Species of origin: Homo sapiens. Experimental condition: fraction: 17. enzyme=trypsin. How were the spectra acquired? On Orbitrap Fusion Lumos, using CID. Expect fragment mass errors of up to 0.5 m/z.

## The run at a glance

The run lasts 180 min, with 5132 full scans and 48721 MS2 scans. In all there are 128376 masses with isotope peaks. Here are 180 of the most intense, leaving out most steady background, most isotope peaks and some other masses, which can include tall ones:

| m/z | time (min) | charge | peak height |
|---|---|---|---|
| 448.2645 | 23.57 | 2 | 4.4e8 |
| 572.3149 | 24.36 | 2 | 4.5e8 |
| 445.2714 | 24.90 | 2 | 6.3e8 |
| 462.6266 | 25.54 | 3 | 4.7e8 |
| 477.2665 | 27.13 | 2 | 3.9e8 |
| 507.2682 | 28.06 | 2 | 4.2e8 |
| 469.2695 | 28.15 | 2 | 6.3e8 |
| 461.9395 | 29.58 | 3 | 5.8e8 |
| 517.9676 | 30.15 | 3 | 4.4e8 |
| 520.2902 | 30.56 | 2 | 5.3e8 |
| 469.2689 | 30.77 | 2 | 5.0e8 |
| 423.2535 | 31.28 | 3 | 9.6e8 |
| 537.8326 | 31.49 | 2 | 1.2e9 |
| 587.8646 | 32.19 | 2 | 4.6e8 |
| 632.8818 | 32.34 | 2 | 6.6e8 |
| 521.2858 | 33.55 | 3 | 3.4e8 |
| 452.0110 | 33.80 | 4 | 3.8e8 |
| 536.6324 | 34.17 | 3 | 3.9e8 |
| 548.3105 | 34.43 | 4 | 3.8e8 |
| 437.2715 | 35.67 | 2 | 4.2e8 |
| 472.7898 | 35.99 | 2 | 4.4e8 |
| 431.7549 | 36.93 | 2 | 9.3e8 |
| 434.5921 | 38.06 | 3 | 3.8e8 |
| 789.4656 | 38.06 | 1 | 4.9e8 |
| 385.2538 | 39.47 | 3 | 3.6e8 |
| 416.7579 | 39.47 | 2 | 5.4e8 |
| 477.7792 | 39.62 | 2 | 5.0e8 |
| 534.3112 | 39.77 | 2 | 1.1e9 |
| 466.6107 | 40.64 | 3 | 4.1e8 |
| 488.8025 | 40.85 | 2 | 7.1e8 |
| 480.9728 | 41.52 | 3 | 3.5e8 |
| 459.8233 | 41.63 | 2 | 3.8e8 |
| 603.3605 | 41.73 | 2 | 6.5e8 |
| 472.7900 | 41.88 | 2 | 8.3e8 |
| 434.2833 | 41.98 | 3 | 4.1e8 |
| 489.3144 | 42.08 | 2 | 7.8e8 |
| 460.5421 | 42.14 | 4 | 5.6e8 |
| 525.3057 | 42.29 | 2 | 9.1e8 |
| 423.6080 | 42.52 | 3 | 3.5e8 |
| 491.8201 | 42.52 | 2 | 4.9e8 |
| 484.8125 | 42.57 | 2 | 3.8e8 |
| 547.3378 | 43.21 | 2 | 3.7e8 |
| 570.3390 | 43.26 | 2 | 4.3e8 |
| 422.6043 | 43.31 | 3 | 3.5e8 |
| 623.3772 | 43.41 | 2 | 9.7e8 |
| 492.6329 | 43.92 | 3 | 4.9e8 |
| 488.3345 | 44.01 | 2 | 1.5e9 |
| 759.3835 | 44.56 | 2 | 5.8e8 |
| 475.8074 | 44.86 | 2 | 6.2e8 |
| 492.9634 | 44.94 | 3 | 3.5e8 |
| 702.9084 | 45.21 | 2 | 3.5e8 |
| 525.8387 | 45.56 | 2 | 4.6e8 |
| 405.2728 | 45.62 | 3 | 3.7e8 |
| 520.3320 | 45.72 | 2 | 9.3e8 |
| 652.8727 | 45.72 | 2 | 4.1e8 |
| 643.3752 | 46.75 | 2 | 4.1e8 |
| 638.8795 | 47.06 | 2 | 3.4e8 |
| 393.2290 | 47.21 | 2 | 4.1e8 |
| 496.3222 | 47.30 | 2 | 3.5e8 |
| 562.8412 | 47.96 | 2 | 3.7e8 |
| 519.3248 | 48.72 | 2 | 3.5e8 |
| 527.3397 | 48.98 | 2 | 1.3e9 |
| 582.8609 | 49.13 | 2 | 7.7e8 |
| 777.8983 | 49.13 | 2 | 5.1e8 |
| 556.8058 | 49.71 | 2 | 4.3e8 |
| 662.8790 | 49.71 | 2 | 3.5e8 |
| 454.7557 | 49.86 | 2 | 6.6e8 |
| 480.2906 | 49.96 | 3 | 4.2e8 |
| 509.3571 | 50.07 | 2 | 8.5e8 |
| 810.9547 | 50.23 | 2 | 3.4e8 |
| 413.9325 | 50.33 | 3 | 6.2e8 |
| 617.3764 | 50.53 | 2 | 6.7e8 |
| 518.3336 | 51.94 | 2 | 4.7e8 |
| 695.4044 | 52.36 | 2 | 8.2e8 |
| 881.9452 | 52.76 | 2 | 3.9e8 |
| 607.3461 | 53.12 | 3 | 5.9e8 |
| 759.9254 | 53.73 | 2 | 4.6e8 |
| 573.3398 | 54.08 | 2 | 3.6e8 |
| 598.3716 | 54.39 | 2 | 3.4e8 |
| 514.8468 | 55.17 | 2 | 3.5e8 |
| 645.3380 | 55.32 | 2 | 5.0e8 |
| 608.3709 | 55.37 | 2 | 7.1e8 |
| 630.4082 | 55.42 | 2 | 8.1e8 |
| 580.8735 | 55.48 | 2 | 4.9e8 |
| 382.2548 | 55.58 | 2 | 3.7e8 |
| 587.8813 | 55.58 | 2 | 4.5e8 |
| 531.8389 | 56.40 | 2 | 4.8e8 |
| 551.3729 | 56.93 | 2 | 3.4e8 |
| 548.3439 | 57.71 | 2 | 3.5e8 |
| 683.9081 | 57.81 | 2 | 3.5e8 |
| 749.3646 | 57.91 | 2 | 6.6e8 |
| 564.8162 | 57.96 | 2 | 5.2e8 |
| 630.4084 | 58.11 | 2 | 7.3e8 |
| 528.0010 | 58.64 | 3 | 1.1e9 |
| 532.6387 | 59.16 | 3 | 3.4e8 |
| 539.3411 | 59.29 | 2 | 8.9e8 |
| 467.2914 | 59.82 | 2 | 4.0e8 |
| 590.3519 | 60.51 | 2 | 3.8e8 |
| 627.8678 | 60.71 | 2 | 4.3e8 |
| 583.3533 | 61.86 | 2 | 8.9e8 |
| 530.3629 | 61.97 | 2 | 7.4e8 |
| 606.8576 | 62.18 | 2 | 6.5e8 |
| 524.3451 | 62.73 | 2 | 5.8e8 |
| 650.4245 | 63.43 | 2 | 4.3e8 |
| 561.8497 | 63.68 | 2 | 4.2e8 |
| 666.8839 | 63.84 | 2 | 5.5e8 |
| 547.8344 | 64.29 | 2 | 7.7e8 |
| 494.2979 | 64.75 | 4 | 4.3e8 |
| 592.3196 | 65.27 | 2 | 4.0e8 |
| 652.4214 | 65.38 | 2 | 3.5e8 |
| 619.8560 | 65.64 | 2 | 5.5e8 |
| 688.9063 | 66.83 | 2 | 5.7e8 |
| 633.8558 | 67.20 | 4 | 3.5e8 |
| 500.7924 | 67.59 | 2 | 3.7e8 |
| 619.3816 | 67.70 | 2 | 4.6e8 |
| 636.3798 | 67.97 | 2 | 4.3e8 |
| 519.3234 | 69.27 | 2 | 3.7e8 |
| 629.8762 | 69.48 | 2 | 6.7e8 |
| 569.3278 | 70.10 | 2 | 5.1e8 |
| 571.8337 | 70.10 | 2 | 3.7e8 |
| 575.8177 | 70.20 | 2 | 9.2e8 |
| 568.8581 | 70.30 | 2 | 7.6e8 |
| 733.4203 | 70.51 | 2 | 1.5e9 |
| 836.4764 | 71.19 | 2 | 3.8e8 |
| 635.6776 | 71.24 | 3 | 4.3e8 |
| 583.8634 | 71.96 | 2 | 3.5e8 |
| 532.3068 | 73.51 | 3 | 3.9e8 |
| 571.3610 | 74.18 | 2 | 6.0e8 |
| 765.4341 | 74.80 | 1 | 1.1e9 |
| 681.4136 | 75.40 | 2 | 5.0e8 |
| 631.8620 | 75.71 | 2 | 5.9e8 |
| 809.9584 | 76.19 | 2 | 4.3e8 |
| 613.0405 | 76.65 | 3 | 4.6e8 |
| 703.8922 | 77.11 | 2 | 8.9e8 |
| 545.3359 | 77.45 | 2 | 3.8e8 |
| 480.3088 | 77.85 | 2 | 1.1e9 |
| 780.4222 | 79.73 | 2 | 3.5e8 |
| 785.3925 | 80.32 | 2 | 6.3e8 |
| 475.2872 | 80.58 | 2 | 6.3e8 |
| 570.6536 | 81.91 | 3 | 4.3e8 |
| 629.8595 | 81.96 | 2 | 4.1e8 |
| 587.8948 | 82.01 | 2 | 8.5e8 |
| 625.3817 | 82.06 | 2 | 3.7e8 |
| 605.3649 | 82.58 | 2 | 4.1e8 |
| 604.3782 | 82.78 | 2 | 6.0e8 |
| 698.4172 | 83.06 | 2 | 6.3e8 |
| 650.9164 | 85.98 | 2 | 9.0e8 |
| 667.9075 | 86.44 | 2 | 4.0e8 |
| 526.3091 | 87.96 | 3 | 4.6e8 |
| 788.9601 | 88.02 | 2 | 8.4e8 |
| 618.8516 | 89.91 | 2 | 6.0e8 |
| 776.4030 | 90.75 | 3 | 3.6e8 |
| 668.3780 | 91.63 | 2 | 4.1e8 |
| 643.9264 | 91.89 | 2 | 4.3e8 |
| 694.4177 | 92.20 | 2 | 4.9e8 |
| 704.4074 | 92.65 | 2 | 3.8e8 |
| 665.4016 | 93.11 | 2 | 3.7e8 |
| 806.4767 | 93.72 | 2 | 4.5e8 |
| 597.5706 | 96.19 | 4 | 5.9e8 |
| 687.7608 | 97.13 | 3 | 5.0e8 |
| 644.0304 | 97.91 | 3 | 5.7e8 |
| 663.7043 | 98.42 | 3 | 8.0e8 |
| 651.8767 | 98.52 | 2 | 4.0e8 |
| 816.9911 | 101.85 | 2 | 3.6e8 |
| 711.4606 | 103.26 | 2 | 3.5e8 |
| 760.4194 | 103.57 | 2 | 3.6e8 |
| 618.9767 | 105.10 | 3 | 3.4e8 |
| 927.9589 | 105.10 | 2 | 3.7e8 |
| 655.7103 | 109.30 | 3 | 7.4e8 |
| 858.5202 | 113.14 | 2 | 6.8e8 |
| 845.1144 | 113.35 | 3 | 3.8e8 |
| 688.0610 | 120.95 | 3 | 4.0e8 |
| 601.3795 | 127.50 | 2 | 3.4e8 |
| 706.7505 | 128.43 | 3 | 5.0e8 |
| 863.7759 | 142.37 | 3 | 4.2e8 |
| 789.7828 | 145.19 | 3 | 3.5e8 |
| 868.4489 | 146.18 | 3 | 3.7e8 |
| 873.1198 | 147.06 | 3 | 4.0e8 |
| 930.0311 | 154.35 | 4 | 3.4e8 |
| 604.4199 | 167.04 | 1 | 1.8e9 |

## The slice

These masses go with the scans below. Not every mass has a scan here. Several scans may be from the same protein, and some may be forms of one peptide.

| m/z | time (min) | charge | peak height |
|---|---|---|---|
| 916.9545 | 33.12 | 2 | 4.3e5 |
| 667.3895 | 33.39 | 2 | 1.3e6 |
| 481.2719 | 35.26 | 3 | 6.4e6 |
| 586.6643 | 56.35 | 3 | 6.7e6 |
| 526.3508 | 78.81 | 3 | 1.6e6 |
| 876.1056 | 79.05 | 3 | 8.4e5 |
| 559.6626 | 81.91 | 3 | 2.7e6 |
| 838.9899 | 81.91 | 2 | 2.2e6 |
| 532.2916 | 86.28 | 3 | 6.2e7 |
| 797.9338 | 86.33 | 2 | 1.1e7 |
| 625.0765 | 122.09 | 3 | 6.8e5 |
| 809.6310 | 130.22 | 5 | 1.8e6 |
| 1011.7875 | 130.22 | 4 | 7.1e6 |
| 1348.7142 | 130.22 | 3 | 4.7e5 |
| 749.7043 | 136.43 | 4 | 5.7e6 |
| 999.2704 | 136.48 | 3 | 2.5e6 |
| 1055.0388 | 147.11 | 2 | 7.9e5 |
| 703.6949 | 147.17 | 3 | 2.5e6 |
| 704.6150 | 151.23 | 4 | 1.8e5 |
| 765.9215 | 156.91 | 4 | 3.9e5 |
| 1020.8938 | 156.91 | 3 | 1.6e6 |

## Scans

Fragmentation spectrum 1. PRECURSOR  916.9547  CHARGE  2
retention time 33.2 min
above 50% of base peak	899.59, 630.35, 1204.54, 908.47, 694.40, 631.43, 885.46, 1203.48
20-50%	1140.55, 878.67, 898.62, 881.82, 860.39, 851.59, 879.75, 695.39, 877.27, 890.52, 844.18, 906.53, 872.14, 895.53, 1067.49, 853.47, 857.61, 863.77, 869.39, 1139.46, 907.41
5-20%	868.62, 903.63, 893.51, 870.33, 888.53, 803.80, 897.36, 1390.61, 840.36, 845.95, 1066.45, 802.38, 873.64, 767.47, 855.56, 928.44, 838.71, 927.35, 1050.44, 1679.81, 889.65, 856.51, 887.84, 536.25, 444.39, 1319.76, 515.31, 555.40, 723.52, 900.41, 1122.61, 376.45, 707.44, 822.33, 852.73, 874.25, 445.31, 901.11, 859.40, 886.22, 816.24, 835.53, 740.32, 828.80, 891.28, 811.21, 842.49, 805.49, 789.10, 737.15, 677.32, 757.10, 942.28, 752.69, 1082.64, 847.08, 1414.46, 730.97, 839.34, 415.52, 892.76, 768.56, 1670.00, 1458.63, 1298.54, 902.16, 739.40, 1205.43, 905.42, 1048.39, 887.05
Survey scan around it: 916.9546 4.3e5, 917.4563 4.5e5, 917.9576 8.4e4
Peptide: (+229.16)-TIADHC(+57.02)PDSAC(+57.02)K(+229.16)
P(correct): 99%
Protein: Catenin alpha-1 (CTNNA1, P35221)
Assigned peaks: 376.45 y(1), 444.39 b(2), 515.31 b(3), 536.25 y(2), 630.35 b(4), 677.32 y(4)-17, 694.40 y(4), 695.39 y(4) iso1, 739.40 a(5), 767.47 b(5), 768.56 b(5) iso1, 888.53 y(6)-18, 889.65 y(6)-18 iso1, 906.53 y(6), 927.35 b(6), 1048.39 y(7)-18, 1066.45 y(7), 1139.46 b(8), 1203.48 y(8)

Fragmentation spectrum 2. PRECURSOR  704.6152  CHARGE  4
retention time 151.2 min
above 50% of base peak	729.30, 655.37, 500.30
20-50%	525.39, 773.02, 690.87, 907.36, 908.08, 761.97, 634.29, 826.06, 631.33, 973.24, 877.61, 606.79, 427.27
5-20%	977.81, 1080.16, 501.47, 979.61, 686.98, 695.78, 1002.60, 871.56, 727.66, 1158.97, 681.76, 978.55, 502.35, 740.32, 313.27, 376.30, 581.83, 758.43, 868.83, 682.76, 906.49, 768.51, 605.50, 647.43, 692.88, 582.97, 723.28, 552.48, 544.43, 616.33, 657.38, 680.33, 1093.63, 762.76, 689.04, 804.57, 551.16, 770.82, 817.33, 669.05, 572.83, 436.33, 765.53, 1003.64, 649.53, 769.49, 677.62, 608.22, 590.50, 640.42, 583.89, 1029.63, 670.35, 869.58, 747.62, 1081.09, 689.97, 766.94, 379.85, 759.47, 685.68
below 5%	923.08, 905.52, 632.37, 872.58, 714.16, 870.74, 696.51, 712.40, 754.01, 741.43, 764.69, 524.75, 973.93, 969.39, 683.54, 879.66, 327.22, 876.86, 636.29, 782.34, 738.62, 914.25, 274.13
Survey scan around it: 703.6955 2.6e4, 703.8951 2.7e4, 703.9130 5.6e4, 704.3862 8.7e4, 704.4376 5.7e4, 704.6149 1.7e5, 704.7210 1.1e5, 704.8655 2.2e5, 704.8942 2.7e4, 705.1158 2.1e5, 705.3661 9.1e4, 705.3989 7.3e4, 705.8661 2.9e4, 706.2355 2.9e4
Peptide: (+229.16)-SNILTLMYQC(+57.02)MQDK(+229.16)MPEVR
P(correct): 99%
Protein: Transportin-1 (TNPO1, Q92973)
Assigned peaks: 274.13 y(2), 500.30 y(4), 501.47 y(4) iso1, 544.43 b(3), 552.48 y(7)^2+, 605.50 y(12)^3+, 616.33 y(8)^2+, 631.33 y(5), 632.37 y(5) iso1, 640.42 b(4)-17, 647.43 b(9)^2+, 657.38 b(4), 681.76 y(9)^2+, 686.98 y(14)^3+, 727.66 b(10)^2+, 758.43 b(5), 759.47 b(5) iso1, 761.97 y(10)^2+, 826.06 y(11)^2+, 871.56 b(6), 872.58 b(6) iso1, 907.36 y(12)^2+, 973.24 y(13)^2+, 1002.60 b(7), 1003.64 b(7) iso1, 1029.63 y(14)^2+, 1080.16 y(15)^2+, 1158.97 b(15)^2+

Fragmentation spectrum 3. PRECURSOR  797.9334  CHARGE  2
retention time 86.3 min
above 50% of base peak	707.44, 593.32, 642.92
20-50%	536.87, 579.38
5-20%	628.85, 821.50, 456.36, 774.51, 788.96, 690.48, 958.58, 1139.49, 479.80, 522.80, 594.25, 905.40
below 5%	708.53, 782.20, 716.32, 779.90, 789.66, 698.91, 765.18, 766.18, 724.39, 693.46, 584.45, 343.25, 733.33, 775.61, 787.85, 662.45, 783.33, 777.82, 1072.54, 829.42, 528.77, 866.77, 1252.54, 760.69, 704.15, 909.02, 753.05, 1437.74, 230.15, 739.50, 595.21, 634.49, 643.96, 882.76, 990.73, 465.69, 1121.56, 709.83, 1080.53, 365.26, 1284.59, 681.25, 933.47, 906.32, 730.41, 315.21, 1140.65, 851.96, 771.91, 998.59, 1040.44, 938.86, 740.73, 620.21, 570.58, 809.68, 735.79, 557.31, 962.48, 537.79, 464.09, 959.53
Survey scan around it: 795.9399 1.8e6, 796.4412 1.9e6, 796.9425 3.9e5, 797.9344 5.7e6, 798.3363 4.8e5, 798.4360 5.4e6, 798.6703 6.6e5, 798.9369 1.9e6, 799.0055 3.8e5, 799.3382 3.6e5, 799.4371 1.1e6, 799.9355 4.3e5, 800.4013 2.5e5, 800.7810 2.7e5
Peptide: (+229.16)-LLPHMHNIVEY
P(correct): 99%
Protein: Transportin-1 (TNPO1, Q92973)
Assigned peaks: 343.25 b(1), 456.36 b(2), 479.80 b(6)^2+, 536.87 b(7)^2+, 593.32 b(8)^2+, 642.92 b(9)^2+, 662.45 a(4), 690.48 b(4), 707.44 b(10)^2+, 774.51 y(6), 775.61 y(6) iso1, 788.96 precursor-18^2+, 821.50 b(5), 905.40 y(7), 906.32 y(7) iso1, 958.58 b(6), 959.53 b(6) iso1, 1139.49 y(9), 1140.65 y(9) iso1

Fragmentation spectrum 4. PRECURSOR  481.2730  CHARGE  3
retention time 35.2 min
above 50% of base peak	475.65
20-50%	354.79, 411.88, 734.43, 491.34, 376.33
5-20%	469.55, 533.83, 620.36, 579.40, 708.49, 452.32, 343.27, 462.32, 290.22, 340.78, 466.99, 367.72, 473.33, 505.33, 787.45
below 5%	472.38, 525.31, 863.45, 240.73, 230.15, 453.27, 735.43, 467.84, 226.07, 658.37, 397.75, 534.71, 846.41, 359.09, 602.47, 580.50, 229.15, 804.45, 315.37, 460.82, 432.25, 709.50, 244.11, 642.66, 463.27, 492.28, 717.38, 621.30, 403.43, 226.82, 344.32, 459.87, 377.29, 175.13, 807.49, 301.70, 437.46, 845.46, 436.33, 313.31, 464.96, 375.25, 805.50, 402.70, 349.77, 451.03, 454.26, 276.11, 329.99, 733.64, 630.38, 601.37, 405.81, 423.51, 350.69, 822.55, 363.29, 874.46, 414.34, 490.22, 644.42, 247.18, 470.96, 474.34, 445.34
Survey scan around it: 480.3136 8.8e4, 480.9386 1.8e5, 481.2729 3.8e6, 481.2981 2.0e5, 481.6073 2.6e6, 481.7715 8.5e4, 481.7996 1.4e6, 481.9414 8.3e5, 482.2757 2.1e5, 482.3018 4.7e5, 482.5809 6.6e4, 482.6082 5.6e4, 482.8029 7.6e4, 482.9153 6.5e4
Peptide: none found

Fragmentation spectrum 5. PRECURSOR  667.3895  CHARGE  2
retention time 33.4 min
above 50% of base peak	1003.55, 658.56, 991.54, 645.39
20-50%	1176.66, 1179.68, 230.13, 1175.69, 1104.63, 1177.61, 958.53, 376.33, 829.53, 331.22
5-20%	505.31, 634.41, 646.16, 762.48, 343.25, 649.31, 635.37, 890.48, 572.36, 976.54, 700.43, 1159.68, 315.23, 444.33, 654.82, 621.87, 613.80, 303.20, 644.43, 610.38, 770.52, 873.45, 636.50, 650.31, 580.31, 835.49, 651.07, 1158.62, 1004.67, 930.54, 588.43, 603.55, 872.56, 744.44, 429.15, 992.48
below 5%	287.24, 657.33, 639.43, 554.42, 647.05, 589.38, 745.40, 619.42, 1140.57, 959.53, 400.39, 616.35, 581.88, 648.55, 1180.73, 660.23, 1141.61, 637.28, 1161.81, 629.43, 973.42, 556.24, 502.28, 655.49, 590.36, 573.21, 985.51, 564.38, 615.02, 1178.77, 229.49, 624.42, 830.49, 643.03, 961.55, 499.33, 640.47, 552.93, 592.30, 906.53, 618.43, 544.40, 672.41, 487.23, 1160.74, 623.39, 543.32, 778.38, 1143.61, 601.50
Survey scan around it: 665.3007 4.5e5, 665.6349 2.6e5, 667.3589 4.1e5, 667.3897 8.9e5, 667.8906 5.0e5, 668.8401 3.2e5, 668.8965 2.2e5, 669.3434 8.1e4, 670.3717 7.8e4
Peptide: (+229.16)-ITQQEEK(+229.16)
P(correct): 99%
Protein: RB1-inducible coiled-coil protein 1 (RB1CC1, Q8TDY2)
Assigned peaks: 315.23 a(1), 343.25 b(1), 376.33 y(1), 444.33 b(2), 505.31 y(2), 544.40 a(3), 554.42 b(3)-18, 572.36 b(3), 573.21 b(3) iso1, 616.35 y(3)-18, 634.41 y(3), 658.56 precursor-18^2+, 672.41 a(4), 700.43 b(4), 744.44 y(4)-18, 762.48 y(4), 829.53 b(5), 830.49 b(5) iso1, 872.56 y(5)-18, 873.45 y(5)-17, 890.48 y(5), 930.54 a(6), 958.53 b(6), 959.53 b(6) iso1, 991.54 y(6), 992.48 y(6) iso1

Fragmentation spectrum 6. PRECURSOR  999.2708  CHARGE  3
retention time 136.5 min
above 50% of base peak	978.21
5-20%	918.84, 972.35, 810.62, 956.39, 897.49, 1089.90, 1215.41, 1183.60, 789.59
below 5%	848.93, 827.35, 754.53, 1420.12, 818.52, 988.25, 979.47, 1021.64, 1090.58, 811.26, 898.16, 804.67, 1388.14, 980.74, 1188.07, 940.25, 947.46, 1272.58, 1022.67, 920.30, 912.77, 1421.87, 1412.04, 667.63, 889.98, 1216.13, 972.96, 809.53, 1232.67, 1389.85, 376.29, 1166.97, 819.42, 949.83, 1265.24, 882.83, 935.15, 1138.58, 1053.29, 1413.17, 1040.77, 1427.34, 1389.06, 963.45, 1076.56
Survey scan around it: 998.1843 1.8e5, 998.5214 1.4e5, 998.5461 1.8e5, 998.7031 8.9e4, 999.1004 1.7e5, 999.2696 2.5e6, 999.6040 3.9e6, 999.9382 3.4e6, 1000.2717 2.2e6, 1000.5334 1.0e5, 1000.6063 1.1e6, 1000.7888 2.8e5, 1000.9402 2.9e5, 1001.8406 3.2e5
Peptide: (+42.01)-SLPLNPK(+229.16)PFLNGLTGK(+229.16)PVM(+15.99)VK(+229.16)
P(correct): 90%
Protein: Small nuclear ribonucleoprotein F (SNRPF, P62306)
Assigned peaks: 810.62 y(16)^3+, 818.52 y(5), 819.42 y(5) iso1, 918.84 y(19)^3+, 956.39 y(20)^3+, 988.25 y(14)^2+, 1021.64 b(7), 1022.67 b(7) iso1, 1089.90 b(16)^2+, 1188.07 b(18)^2+, 1215.41 y(16)^2+

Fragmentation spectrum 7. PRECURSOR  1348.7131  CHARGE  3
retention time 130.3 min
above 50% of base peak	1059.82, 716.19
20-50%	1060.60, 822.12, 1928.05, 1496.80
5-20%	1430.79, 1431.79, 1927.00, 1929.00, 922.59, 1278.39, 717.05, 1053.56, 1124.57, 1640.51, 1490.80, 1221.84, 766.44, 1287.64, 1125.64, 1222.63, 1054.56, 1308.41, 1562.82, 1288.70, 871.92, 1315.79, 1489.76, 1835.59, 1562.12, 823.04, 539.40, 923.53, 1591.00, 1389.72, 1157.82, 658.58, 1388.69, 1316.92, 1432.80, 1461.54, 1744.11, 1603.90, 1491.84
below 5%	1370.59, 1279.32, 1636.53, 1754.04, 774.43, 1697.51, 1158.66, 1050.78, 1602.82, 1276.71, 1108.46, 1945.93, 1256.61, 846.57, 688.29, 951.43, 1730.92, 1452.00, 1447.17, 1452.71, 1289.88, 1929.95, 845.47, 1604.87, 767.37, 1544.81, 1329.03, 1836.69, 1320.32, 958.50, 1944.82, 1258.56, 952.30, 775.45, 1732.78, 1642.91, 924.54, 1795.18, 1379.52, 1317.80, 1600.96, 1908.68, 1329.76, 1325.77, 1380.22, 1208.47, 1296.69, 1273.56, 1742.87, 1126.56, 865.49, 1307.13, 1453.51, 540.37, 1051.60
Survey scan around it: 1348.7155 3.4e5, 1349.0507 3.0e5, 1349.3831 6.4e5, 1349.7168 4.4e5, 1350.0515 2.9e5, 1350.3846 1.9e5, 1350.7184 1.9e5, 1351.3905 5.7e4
Peptide: (+229.16)-GAVTSEALK(+229.16)DPDVC(+57.02)TDPVQLTTYAMGVNIYK(+229.16)
P(correct): 99%
Protein: Large ribosomal subunit protein mL54 (MRPL54, Q6P161)
Assigned peaks: 539.40 y(2), 716.19 b(10)^2+, 766.44 y(4), 767.37 y(4) iso1, 774.43 b(6), 775.45 b(6) iso1, 822.12 b(12)^2+, 845.47 b(7), 865.49 y(5), 922.59 y(6), 923.53 y(6) iso1, 951.43 b(14)^2+, 958.50 b(8), 1053.56 y(7), 1054.56 y(7) iso1, 1059.82 b(16)^2+, 1124.57 y(8), 1125.64 y(8) iso1, 1221.84 b(19)^2+, 1278.39 b(20)^2+, 1287.64 y(9), 1288.70 y(9) iso1, 1315.79 b(9), 1316.92 b(9) iso1, 1388.69 y(10), 1389.72 y(10) iso1, 1430.79 b(10), 1431.79 b(10) iso1, 1489.76 y(11), 1602.82 y(12), 1603.90 y(12) iso1, 1642.91 b(12), 1730.92 y(13), 1927.00 y(15), 1928.05 y(15) iso1

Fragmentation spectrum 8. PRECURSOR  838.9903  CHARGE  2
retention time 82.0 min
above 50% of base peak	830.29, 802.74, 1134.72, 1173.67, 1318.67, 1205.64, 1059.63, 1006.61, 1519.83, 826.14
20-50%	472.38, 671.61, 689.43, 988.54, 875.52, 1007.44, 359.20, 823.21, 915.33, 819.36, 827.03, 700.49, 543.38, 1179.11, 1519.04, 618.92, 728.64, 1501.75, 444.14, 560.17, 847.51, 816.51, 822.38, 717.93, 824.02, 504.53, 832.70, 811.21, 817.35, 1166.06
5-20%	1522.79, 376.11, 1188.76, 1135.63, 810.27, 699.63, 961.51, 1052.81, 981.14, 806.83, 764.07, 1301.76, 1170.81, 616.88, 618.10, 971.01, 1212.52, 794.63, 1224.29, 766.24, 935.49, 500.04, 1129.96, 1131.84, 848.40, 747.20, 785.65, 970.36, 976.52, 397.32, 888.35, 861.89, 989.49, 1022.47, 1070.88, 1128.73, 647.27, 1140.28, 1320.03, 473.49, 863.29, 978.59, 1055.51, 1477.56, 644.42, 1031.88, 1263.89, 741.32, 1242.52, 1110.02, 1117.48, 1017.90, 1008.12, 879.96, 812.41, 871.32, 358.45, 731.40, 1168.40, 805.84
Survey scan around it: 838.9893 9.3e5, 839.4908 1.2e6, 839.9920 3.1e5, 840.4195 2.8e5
Peptide: (+229.16)-ELAQGFLANQK(+229.16)
P(correct): 99%
Protein: RB1-inducible coiled-coil protein 1 (RB1CC1, Q8TDY2)
Assigned peaks: 359.20 b(1), 472.38 b(2), 473.49 b(2) iso1, 543.38 b(3), 689.43 y(4), 830.29 precursor-18^2+, 875.52 b(6), 988.54 b(7), 989.49 b(7) iso1, 1006.61 y(7), 1007.44 y(7) iso1, 1059.63 b(8), 1134.72 y(8), 1135.63 y(8) iso1, 1173.67 b(9), 1205.64 y(9), 1301.76 b(10), 1318.67 y(10)

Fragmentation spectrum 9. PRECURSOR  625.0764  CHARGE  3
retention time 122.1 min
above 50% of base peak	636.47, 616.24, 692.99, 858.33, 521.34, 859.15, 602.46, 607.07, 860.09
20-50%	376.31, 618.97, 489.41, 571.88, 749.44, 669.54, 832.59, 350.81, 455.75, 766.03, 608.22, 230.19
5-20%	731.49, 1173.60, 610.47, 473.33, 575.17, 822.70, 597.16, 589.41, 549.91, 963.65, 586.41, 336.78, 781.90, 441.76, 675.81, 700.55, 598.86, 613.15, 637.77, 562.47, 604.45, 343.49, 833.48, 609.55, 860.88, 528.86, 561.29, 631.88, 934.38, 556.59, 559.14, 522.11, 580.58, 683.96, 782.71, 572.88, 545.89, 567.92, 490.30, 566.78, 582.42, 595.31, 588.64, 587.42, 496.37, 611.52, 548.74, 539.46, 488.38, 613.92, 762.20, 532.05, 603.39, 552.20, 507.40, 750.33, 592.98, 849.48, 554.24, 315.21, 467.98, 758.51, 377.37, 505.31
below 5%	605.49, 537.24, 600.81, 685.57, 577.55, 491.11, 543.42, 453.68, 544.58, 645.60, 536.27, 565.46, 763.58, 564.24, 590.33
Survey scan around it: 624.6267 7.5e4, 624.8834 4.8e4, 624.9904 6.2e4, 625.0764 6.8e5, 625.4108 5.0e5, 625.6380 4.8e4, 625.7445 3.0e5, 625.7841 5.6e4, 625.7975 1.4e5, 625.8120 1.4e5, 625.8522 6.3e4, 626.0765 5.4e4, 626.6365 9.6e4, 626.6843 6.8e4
Peptide: (+229.16)-LK(+229.16)PLMTELLK(+229.16)
P(correct): 99%
Protein: Transportin-1 (TNPO1, Q92973) (or a close relative)
Assigned peaks: 350.81 b(2)^2+, 376.31 y(1), 377.37 y(1) iso1, 473.33 y(6)-18^2+, 489.41 y(2), 490.30 y(2) iso1, 521.34 b(5)^2+, 571.88 b(6)^2+, 602.46 y(3), 603.39 y(3) iso1, 636.47 b(7)^2+, 692.99 b(8)^2+, 700.55 b(2), 731.49 y(4), 749.44 b(9)^2+, 766.03 y(9)^2+, 832.59 y(5), 833.48 y(5) iso1, 963.65 y(6), 1173.60 y(8)

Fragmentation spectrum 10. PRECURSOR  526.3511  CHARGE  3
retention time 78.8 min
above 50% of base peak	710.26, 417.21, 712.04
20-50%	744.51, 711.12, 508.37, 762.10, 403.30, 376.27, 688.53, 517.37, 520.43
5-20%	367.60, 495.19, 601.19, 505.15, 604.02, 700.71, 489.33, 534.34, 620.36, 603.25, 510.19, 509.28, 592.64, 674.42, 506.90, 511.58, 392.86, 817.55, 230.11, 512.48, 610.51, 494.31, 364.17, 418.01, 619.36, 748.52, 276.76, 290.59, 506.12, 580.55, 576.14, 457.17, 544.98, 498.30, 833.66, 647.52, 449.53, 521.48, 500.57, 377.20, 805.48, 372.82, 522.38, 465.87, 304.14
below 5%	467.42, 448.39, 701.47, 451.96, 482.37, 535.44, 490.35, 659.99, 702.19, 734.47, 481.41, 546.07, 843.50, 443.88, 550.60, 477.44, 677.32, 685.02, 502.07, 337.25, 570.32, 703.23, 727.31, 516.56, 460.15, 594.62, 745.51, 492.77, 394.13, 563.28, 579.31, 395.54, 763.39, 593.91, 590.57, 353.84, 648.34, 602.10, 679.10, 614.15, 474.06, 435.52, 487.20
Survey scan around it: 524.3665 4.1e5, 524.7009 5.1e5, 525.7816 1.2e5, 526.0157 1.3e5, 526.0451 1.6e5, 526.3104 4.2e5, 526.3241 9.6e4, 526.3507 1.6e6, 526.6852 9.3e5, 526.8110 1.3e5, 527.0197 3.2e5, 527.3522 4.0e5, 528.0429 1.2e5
Peptide: (+229.16)-FK(+229.16)VPLGTK(+229.16)
P(correct): 99%
Protein: RB1-inducible coiled-coil protein 1 (RB1CC1, Q8TDY2)
Assigned peaks: 376.27 y(1), 417.21 b(3)^2+, 517.37 y(3)-17, 520.43 precursor-18^3+, 534.34 y(3), 535.44 y(3) iso1, 601.19 y(7)^2+ or b(7)^2+, 647.52 y(4), 648.34 y(4) iso1, 734.47 b(2), 744.51 y(5), 745.51 y(5) iso1, 833.66 b(3), 843.50 y(6)

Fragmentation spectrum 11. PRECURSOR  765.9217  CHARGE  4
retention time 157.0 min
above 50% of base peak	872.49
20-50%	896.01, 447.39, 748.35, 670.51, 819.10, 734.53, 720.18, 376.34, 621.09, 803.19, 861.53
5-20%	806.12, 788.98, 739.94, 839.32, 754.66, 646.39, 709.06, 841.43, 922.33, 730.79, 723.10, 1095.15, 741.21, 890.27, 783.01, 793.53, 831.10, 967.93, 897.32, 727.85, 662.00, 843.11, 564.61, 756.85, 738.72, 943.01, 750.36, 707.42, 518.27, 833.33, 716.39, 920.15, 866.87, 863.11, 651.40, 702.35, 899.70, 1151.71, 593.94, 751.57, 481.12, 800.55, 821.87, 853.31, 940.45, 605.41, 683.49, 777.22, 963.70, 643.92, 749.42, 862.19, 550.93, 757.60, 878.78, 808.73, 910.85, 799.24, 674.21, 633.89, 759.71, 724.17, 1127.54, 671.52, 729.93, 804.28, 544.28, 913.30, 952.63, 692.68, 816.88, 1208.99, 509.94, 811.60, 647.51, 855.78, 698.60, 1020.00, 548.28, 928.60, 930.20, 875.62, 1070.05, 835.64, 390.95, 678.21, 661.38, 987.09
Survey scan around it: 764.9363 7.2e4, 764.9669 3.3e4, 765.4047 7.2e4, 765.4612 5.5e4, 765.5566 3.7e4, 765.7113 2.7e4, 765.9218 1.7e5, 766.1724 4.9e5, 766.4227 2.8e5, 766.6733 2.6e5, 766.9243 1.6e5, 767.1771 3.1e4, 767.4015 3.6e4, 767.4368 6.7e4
Peptide: (+229.16)-AEVQNLGGELVVSGVDSAM(+15.99)SLIQAAK(+229.16)
P(correct): 90%
Protein: Catenin alpha-1 (CTNNA1, P35221)
Assigned peaks: 376.34 y(1), 447.39 y(2), 518.27 y(3), 646.39 y(4), 647.51 y(4) iso1, 841.43 b(15)^2+, 861.53 y(15)^2+, 872.49 y(6), 967.93 y(17)^2+, 1095.15 b(20)^2+, 1127.54 b(9), 1151.71 b(21)^2+

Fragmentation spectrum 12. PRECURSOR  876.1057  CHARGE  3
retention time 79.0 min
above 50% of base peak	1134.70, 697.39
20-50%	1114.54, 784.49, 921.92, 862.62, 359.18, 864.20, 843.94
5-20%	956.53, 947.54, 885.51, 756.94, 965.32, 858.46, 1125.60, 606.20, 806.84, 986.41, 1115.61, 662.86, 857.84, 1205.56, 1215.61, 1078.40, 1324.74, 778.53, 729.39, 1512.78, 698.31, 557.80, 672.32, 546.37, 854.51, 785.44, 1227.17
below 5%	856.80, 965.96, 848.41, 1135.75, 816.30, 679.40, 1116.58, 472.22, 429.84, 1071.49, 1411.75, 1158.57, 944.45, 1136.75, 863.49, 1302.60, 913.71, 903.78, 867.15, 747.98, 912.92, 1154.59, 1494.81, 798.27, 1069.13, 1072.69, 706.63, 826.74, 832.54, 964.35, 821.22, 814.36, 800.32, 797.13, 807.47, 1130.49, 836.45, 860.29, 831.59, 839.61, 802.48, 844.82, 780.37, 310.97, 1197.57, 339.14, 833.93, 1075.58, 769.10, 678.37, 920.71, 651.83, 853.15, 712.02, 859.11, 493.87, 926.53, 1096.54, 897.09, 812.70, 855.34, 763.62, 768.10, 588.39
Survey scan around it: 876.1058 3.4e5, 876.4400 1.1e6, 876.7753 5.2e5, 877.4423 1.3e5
Peptide: (+229.16)-AEGGQGEQQPLSGSWTSPQLPSR
P(correct): 99%
Protein: 1-phosphatidylinositol 3-phosphate 5-kinase (PIKFYVE, Q9Y2I7)
Assigned peaks: 359.18 y(3), 472.22 y(4), 606.20 b(10)^2+, 651.83 y(12)^2+, 662.86 b(11)^2+, 672.32 b(5), 679.40 y(6)-18, 697.39 y(6), 698.31 y(6) iso1, 729.39 b(6), 756.94 y(14)^2+, 778.53 b(14)^2+, 784.49 y(7), 785.44 y(7) iso1, 858.46 b(7), 862.62 b(15)-18^2+, 885.51 y(8), 921.92 b(16)^2+, 956.53 b(17)-18^2+, 965.32 b(17)^2+, 986.41 b(8), 1071.49 y(9), 1072.69 y(9) iso1, 1114.54 b(9), 1115.61 b(9) iso1, 1125.60 b(20)-18^2+, 1134.70 b(20)^2+, 1158.57 y(10), 1215.61 y(11), 1302.60 y(12), 1324.74 b(11), 1411.75 b(12), 1494.81 y(14)-18, 1512.78 y(14)

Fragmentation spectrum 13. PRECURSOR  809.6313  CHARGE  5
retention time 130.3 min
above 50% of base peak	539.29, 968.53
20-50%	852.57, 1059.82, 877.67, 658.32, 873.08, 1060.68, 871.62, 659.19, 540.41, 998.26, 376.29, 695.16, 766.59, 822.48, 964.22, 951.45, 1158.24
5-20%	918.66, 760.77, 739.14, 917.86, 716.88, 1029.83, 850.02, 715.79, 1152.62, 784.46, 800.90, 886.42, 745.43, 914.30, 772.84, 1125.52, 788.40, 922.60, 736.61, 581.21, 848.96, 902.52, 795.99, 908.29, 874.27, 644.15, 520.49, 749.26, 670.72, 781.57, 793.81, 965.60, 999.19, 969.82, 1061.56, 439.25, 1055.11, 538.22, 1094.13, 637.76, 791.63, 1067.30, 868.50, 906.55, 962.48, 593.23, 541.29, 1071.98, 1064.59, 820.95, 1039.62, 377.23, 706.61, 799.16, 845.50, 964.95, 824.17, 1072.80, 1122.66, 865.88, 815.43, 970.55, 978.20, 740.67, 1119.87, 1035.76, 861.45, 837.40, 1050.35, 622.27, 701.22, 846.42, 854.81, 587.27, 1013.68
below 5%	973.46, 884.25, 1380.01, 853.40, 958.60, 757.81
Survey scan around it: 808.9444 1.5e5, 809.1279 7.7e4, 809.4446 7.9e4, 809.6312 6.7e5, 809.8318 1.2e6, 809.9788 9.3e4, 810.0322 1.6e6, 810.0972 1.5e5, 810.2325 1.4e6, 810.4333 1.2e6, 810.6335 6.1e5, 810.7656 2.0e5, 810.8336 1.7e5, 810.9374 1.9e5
The same neutral mass as scan 7, at another charge and at about the same time. Recurring here: that scan's b(7), b(8), b(14)^2+, b(16)^2+, y(2), y(4) and y(6).
Peptide: (+229.16)-GAVTSEALK(+229.16)DPDVC(+57.02)TDPVQLTTYAMGVNIYK(+229.16)
P(correct): 99%
Protein: Large ribosomal subunit protein mL54 (MRPL54, Q6P161)
Assigned peaks: 376.29 y(1), 377.23 y(1) iso1, 439.25 b(3)-18, 539.29 y(2), 540.41 y(2) iso1, 658.32 b(9)^2+, 695.16 y(10)^2+, 745.43 y(11)^2+, 766.59 y(4), 845.50 b(7), 871.62 b(13)^2+, 922.60 y(6), 951.45 b(14)^2+, 958.60 b(8), 964.22 y(15)^2+, 1029.83 y(23)^3+, 1059.82 b(16)^2+, 1071.98 y(17)^2+

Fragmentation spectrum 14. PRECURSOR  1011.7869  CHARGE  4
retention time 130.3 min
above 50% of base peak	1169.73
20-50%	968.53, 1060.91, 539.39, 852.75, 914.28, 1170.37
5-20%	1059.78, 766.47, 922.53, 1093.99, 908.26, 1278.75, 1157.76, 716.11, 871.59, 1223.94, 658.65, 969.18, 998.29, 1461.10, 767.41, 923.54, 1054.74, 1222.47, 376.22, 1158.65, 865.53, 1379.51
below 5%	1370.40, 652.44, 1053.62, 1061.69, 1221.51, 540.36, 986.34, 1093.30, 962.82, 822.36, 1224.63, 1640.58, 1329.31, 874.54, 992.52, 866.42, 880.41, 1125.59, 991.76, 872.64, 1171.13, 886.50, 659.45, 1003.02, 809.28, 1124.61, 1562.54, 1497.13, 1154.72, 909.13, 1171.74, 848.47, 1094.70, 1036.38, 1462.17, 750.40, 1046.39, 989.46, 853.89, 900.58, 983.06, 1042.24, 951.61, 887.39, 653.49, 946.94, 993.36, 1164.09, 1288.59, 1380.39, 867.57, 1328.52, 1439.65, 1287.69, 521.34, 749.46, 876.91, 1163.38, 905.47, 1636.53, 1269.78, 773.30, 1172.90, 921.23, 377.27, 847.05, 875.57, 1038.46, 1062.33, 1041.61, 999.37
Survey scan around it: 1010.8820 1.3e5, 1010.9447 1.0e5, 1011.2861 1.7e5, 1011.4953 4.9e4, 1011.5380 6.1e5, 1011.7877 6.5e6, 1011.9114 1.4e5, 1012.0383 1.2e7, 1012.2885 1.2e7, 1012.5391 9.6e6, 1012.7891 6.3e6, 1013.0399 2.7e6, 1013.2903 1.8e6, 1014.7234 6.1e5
The same neutral mass as scan 7, at another charge and at about the same time. Shared peaks include scan 7's b(10)^2+, b(16)^2+, y(2), y(4), y(5), y(6), y(7) and y(8).
Peptide: (+229.16)-GAVTSEALK(+229.16)DPDVC(+57.02)TDPVQLTTYAMGVNIYK(+229.16)
P(correct): 99%
Protein: Large ribosomal subunit protein mL54 (MRPL54, Q6P161)
Assigned peaks: 376.22 y(1), 377.27 y(1) iso1, 539.39 y(2), 652.44 y(3), 653.49 y(3) iso1, 658.65 b(9)^2+, 716.11 b(10)^2+, 766.47 y(4), 767.41 y(4) iso1, 848.47 y(5)-17, 865.53 y(5), 866.42 y(5) iso1, 871.59 b(13)^2+, 922.53 y(6), 923.54 y(6) iso1, 1053.62 y(7), 1059.78 b(16)^2+, 1124.61 y(8), 1157.76 b(18)^2+, 1379.51 b(22)^2+

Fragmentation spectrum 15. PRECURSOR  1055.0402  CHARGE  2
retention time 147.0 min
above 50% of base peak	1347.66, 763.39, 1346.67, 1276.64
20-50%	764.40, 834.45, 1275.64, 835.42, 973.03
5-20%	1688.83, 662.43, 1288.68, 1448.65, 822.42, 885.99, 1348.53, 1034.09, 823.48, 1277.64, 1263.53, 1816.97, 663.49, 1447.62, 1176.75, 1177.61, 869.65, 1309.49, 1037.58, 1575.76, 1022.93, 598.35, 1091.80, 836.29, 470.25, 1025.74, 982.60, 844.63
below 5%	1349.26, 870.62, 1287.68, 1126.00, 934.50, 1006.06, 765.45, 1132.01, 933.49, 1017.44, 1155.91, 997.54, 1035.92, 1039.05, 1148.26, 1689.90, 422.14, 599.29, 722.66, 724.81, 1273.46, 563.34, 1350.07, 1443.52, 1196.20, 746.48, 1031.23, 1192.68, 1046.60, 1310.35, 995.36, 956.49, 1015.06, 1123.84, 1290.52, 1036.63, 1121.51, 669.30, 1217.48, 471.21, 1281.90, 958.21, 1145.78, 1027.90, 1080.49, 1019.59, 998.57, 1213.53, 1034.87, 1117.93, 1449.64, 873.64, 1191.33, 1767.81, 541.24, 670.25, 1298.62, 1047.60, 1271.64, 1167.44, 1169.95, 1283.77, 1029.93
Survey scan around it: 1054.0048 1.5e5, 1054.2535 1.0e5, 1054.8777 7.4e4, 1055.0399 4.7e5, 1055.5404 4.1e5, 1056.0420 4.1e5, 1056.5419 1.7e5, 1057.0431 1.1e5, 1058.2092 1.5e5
Peptide: (+229.16)-LGYVC(+57.02)PQEVAPMLQQF
P(correct): 99%
Protein: Transportin-1 (TNPO1, Q92973) (or a close relative)
Assigned peaks: 422.14 y(3), 563.34 b(3), 662.43 b(4), 663.49 b(4) iso1, 763.39 y(6), 764.40 y(6) iso1, 822.42 b(5), 823.48 b(5) iso1, 834.45 y(7), 933.49 y(8), 1019.59 a(7), 1176.75 b(8), 1275.64 b(9), 1287.68 y(11), 1346.67 b(10), 1447.62 y(12)

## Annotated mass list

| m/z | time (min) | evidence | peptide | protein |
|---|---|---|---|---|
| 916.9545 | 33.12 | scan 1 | (+229.16)-TIADHC(+57.02)PDSAC(+57.02)K(+229.16) | CTNNA1 |
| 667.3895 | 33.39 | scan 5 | (+229.16)-ITQQEEK(+229.16) | RB1CC1 |
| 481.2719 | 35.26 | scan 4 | unknown | - |
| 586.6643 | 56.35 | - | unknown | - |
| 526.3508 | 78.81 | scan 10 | (+229.16)-FK(+229.16)VPLGTK(+229.16) | RB1CC1 |
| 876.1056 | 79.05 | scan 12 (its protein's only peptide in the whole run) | (+229.16)-AEGGQGEQQPLSGSWTSPQLPSR | PIKFYVE (rests on one peptide) |
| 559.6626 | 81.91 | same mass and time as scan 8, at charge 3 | (+229.16)-ELAQGFLANQK(+229.16) | RB1CC1 |
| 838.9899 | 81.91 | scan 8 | (+229.16)-ELAQGFLANQK(+229.16) | RB1CC1 |
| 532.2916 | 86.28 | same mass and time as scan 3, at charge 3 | (+229.16)-LLPHMHNIVEY | TNPO1 |
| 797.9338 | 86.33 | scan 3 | (+229.16)-LLPHMHNIVEY | TNPO1 |
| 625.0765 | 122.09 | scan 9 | (+229.16)-LK(+229.16)PLMTELLK(+229.16) | TNPO1 (or a close relative) |
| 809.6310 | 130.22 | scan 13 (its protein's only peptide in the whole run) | (+229.16)-GAVTSEALK(+229.16)DPDVC(+57.02)TDPVQLTTYAMGVNIYK(+229.16) | MRPL54 (rests on one peptide) |
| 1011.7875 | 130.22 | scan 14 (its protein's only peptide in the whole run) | (+229.16)-GAVTSEALK(+229.16)DPDVC(+57.02)TDPVQLTTYAMGVNIYK(+229.16) | MRPL54 (rests on one peptide) |
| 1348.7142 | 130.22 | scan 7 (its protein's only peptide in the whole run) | (+229.16)-GAVTSEALK(+229.16)DPDVC(+57.02)TDPVQLTTYAMGVNIYK(+229.16) | MRPL54 (rests on one peptide) |
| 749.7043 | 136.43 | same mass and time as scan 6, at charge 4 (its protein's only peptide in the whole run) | (+42.01)-SLPLNPK(+229.16)PFLNGLTGK(+229.16)PVM(+15.99)VK(+229.16) | SNRPF (rests on one peptide) |
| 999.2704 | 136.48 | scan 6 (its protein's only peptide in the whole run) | (+42.01)-SLPLNPK(+229.16)PFLNGLTGK(+229.16)PVM(+15.99)VK(+229.16) | SNRPF (rests on one peptide) |
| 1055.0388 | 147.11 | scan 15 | (+229.16)-LGYVC(+57.02)PQEVAPMLQQF | TNPO1 (or a close relative) |
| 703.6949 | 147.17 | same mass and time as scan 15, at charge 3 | (+229.16)-LGYVC(+57.02)PQEVAPMLQQF | TNPO1 (or a close relative) |
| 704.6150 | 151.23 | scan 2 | (+229.16)-SNILTLMYQC(+57.02)MQDK(+229.16)MPEVR | TNPO1 |
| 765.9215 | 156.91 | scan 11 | (+229.16)-AEVQNLGGELVVSGVDSAM(+15.99)SLIQAAK(+229.16) | CTNNA1 |
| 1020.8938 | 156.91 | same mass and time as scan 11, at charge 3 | (+229.16)-AEVQNLGGELVVSGVDSAM(+15.99)SLIQAAK(+229.16) | CTNNA1 |

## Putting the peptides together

- Scans 1 and 11: 2 peptides of Catenin alpha-1 (CTNNA1, P35221). These scans cover residues 762-773 and 798-823 of its 906 residues.
- Scans 2, 3, 9 and 15: 4 peptides of Transportin-1 (TNPO1, Q92973). These scans cover residues 258-268, 486-495, 674-692 and 786-801 of its 898 residues. 2 of the peptides could also come from a close relative.
- Scans 5, 8 and 10: 3 peptides of RB1-inducible coiled-coil protein 1 (RB1CC1, Q8TDY2). These scans cover residues 388-398, 1198-1204 and 1574-1581 of its 1594 residues.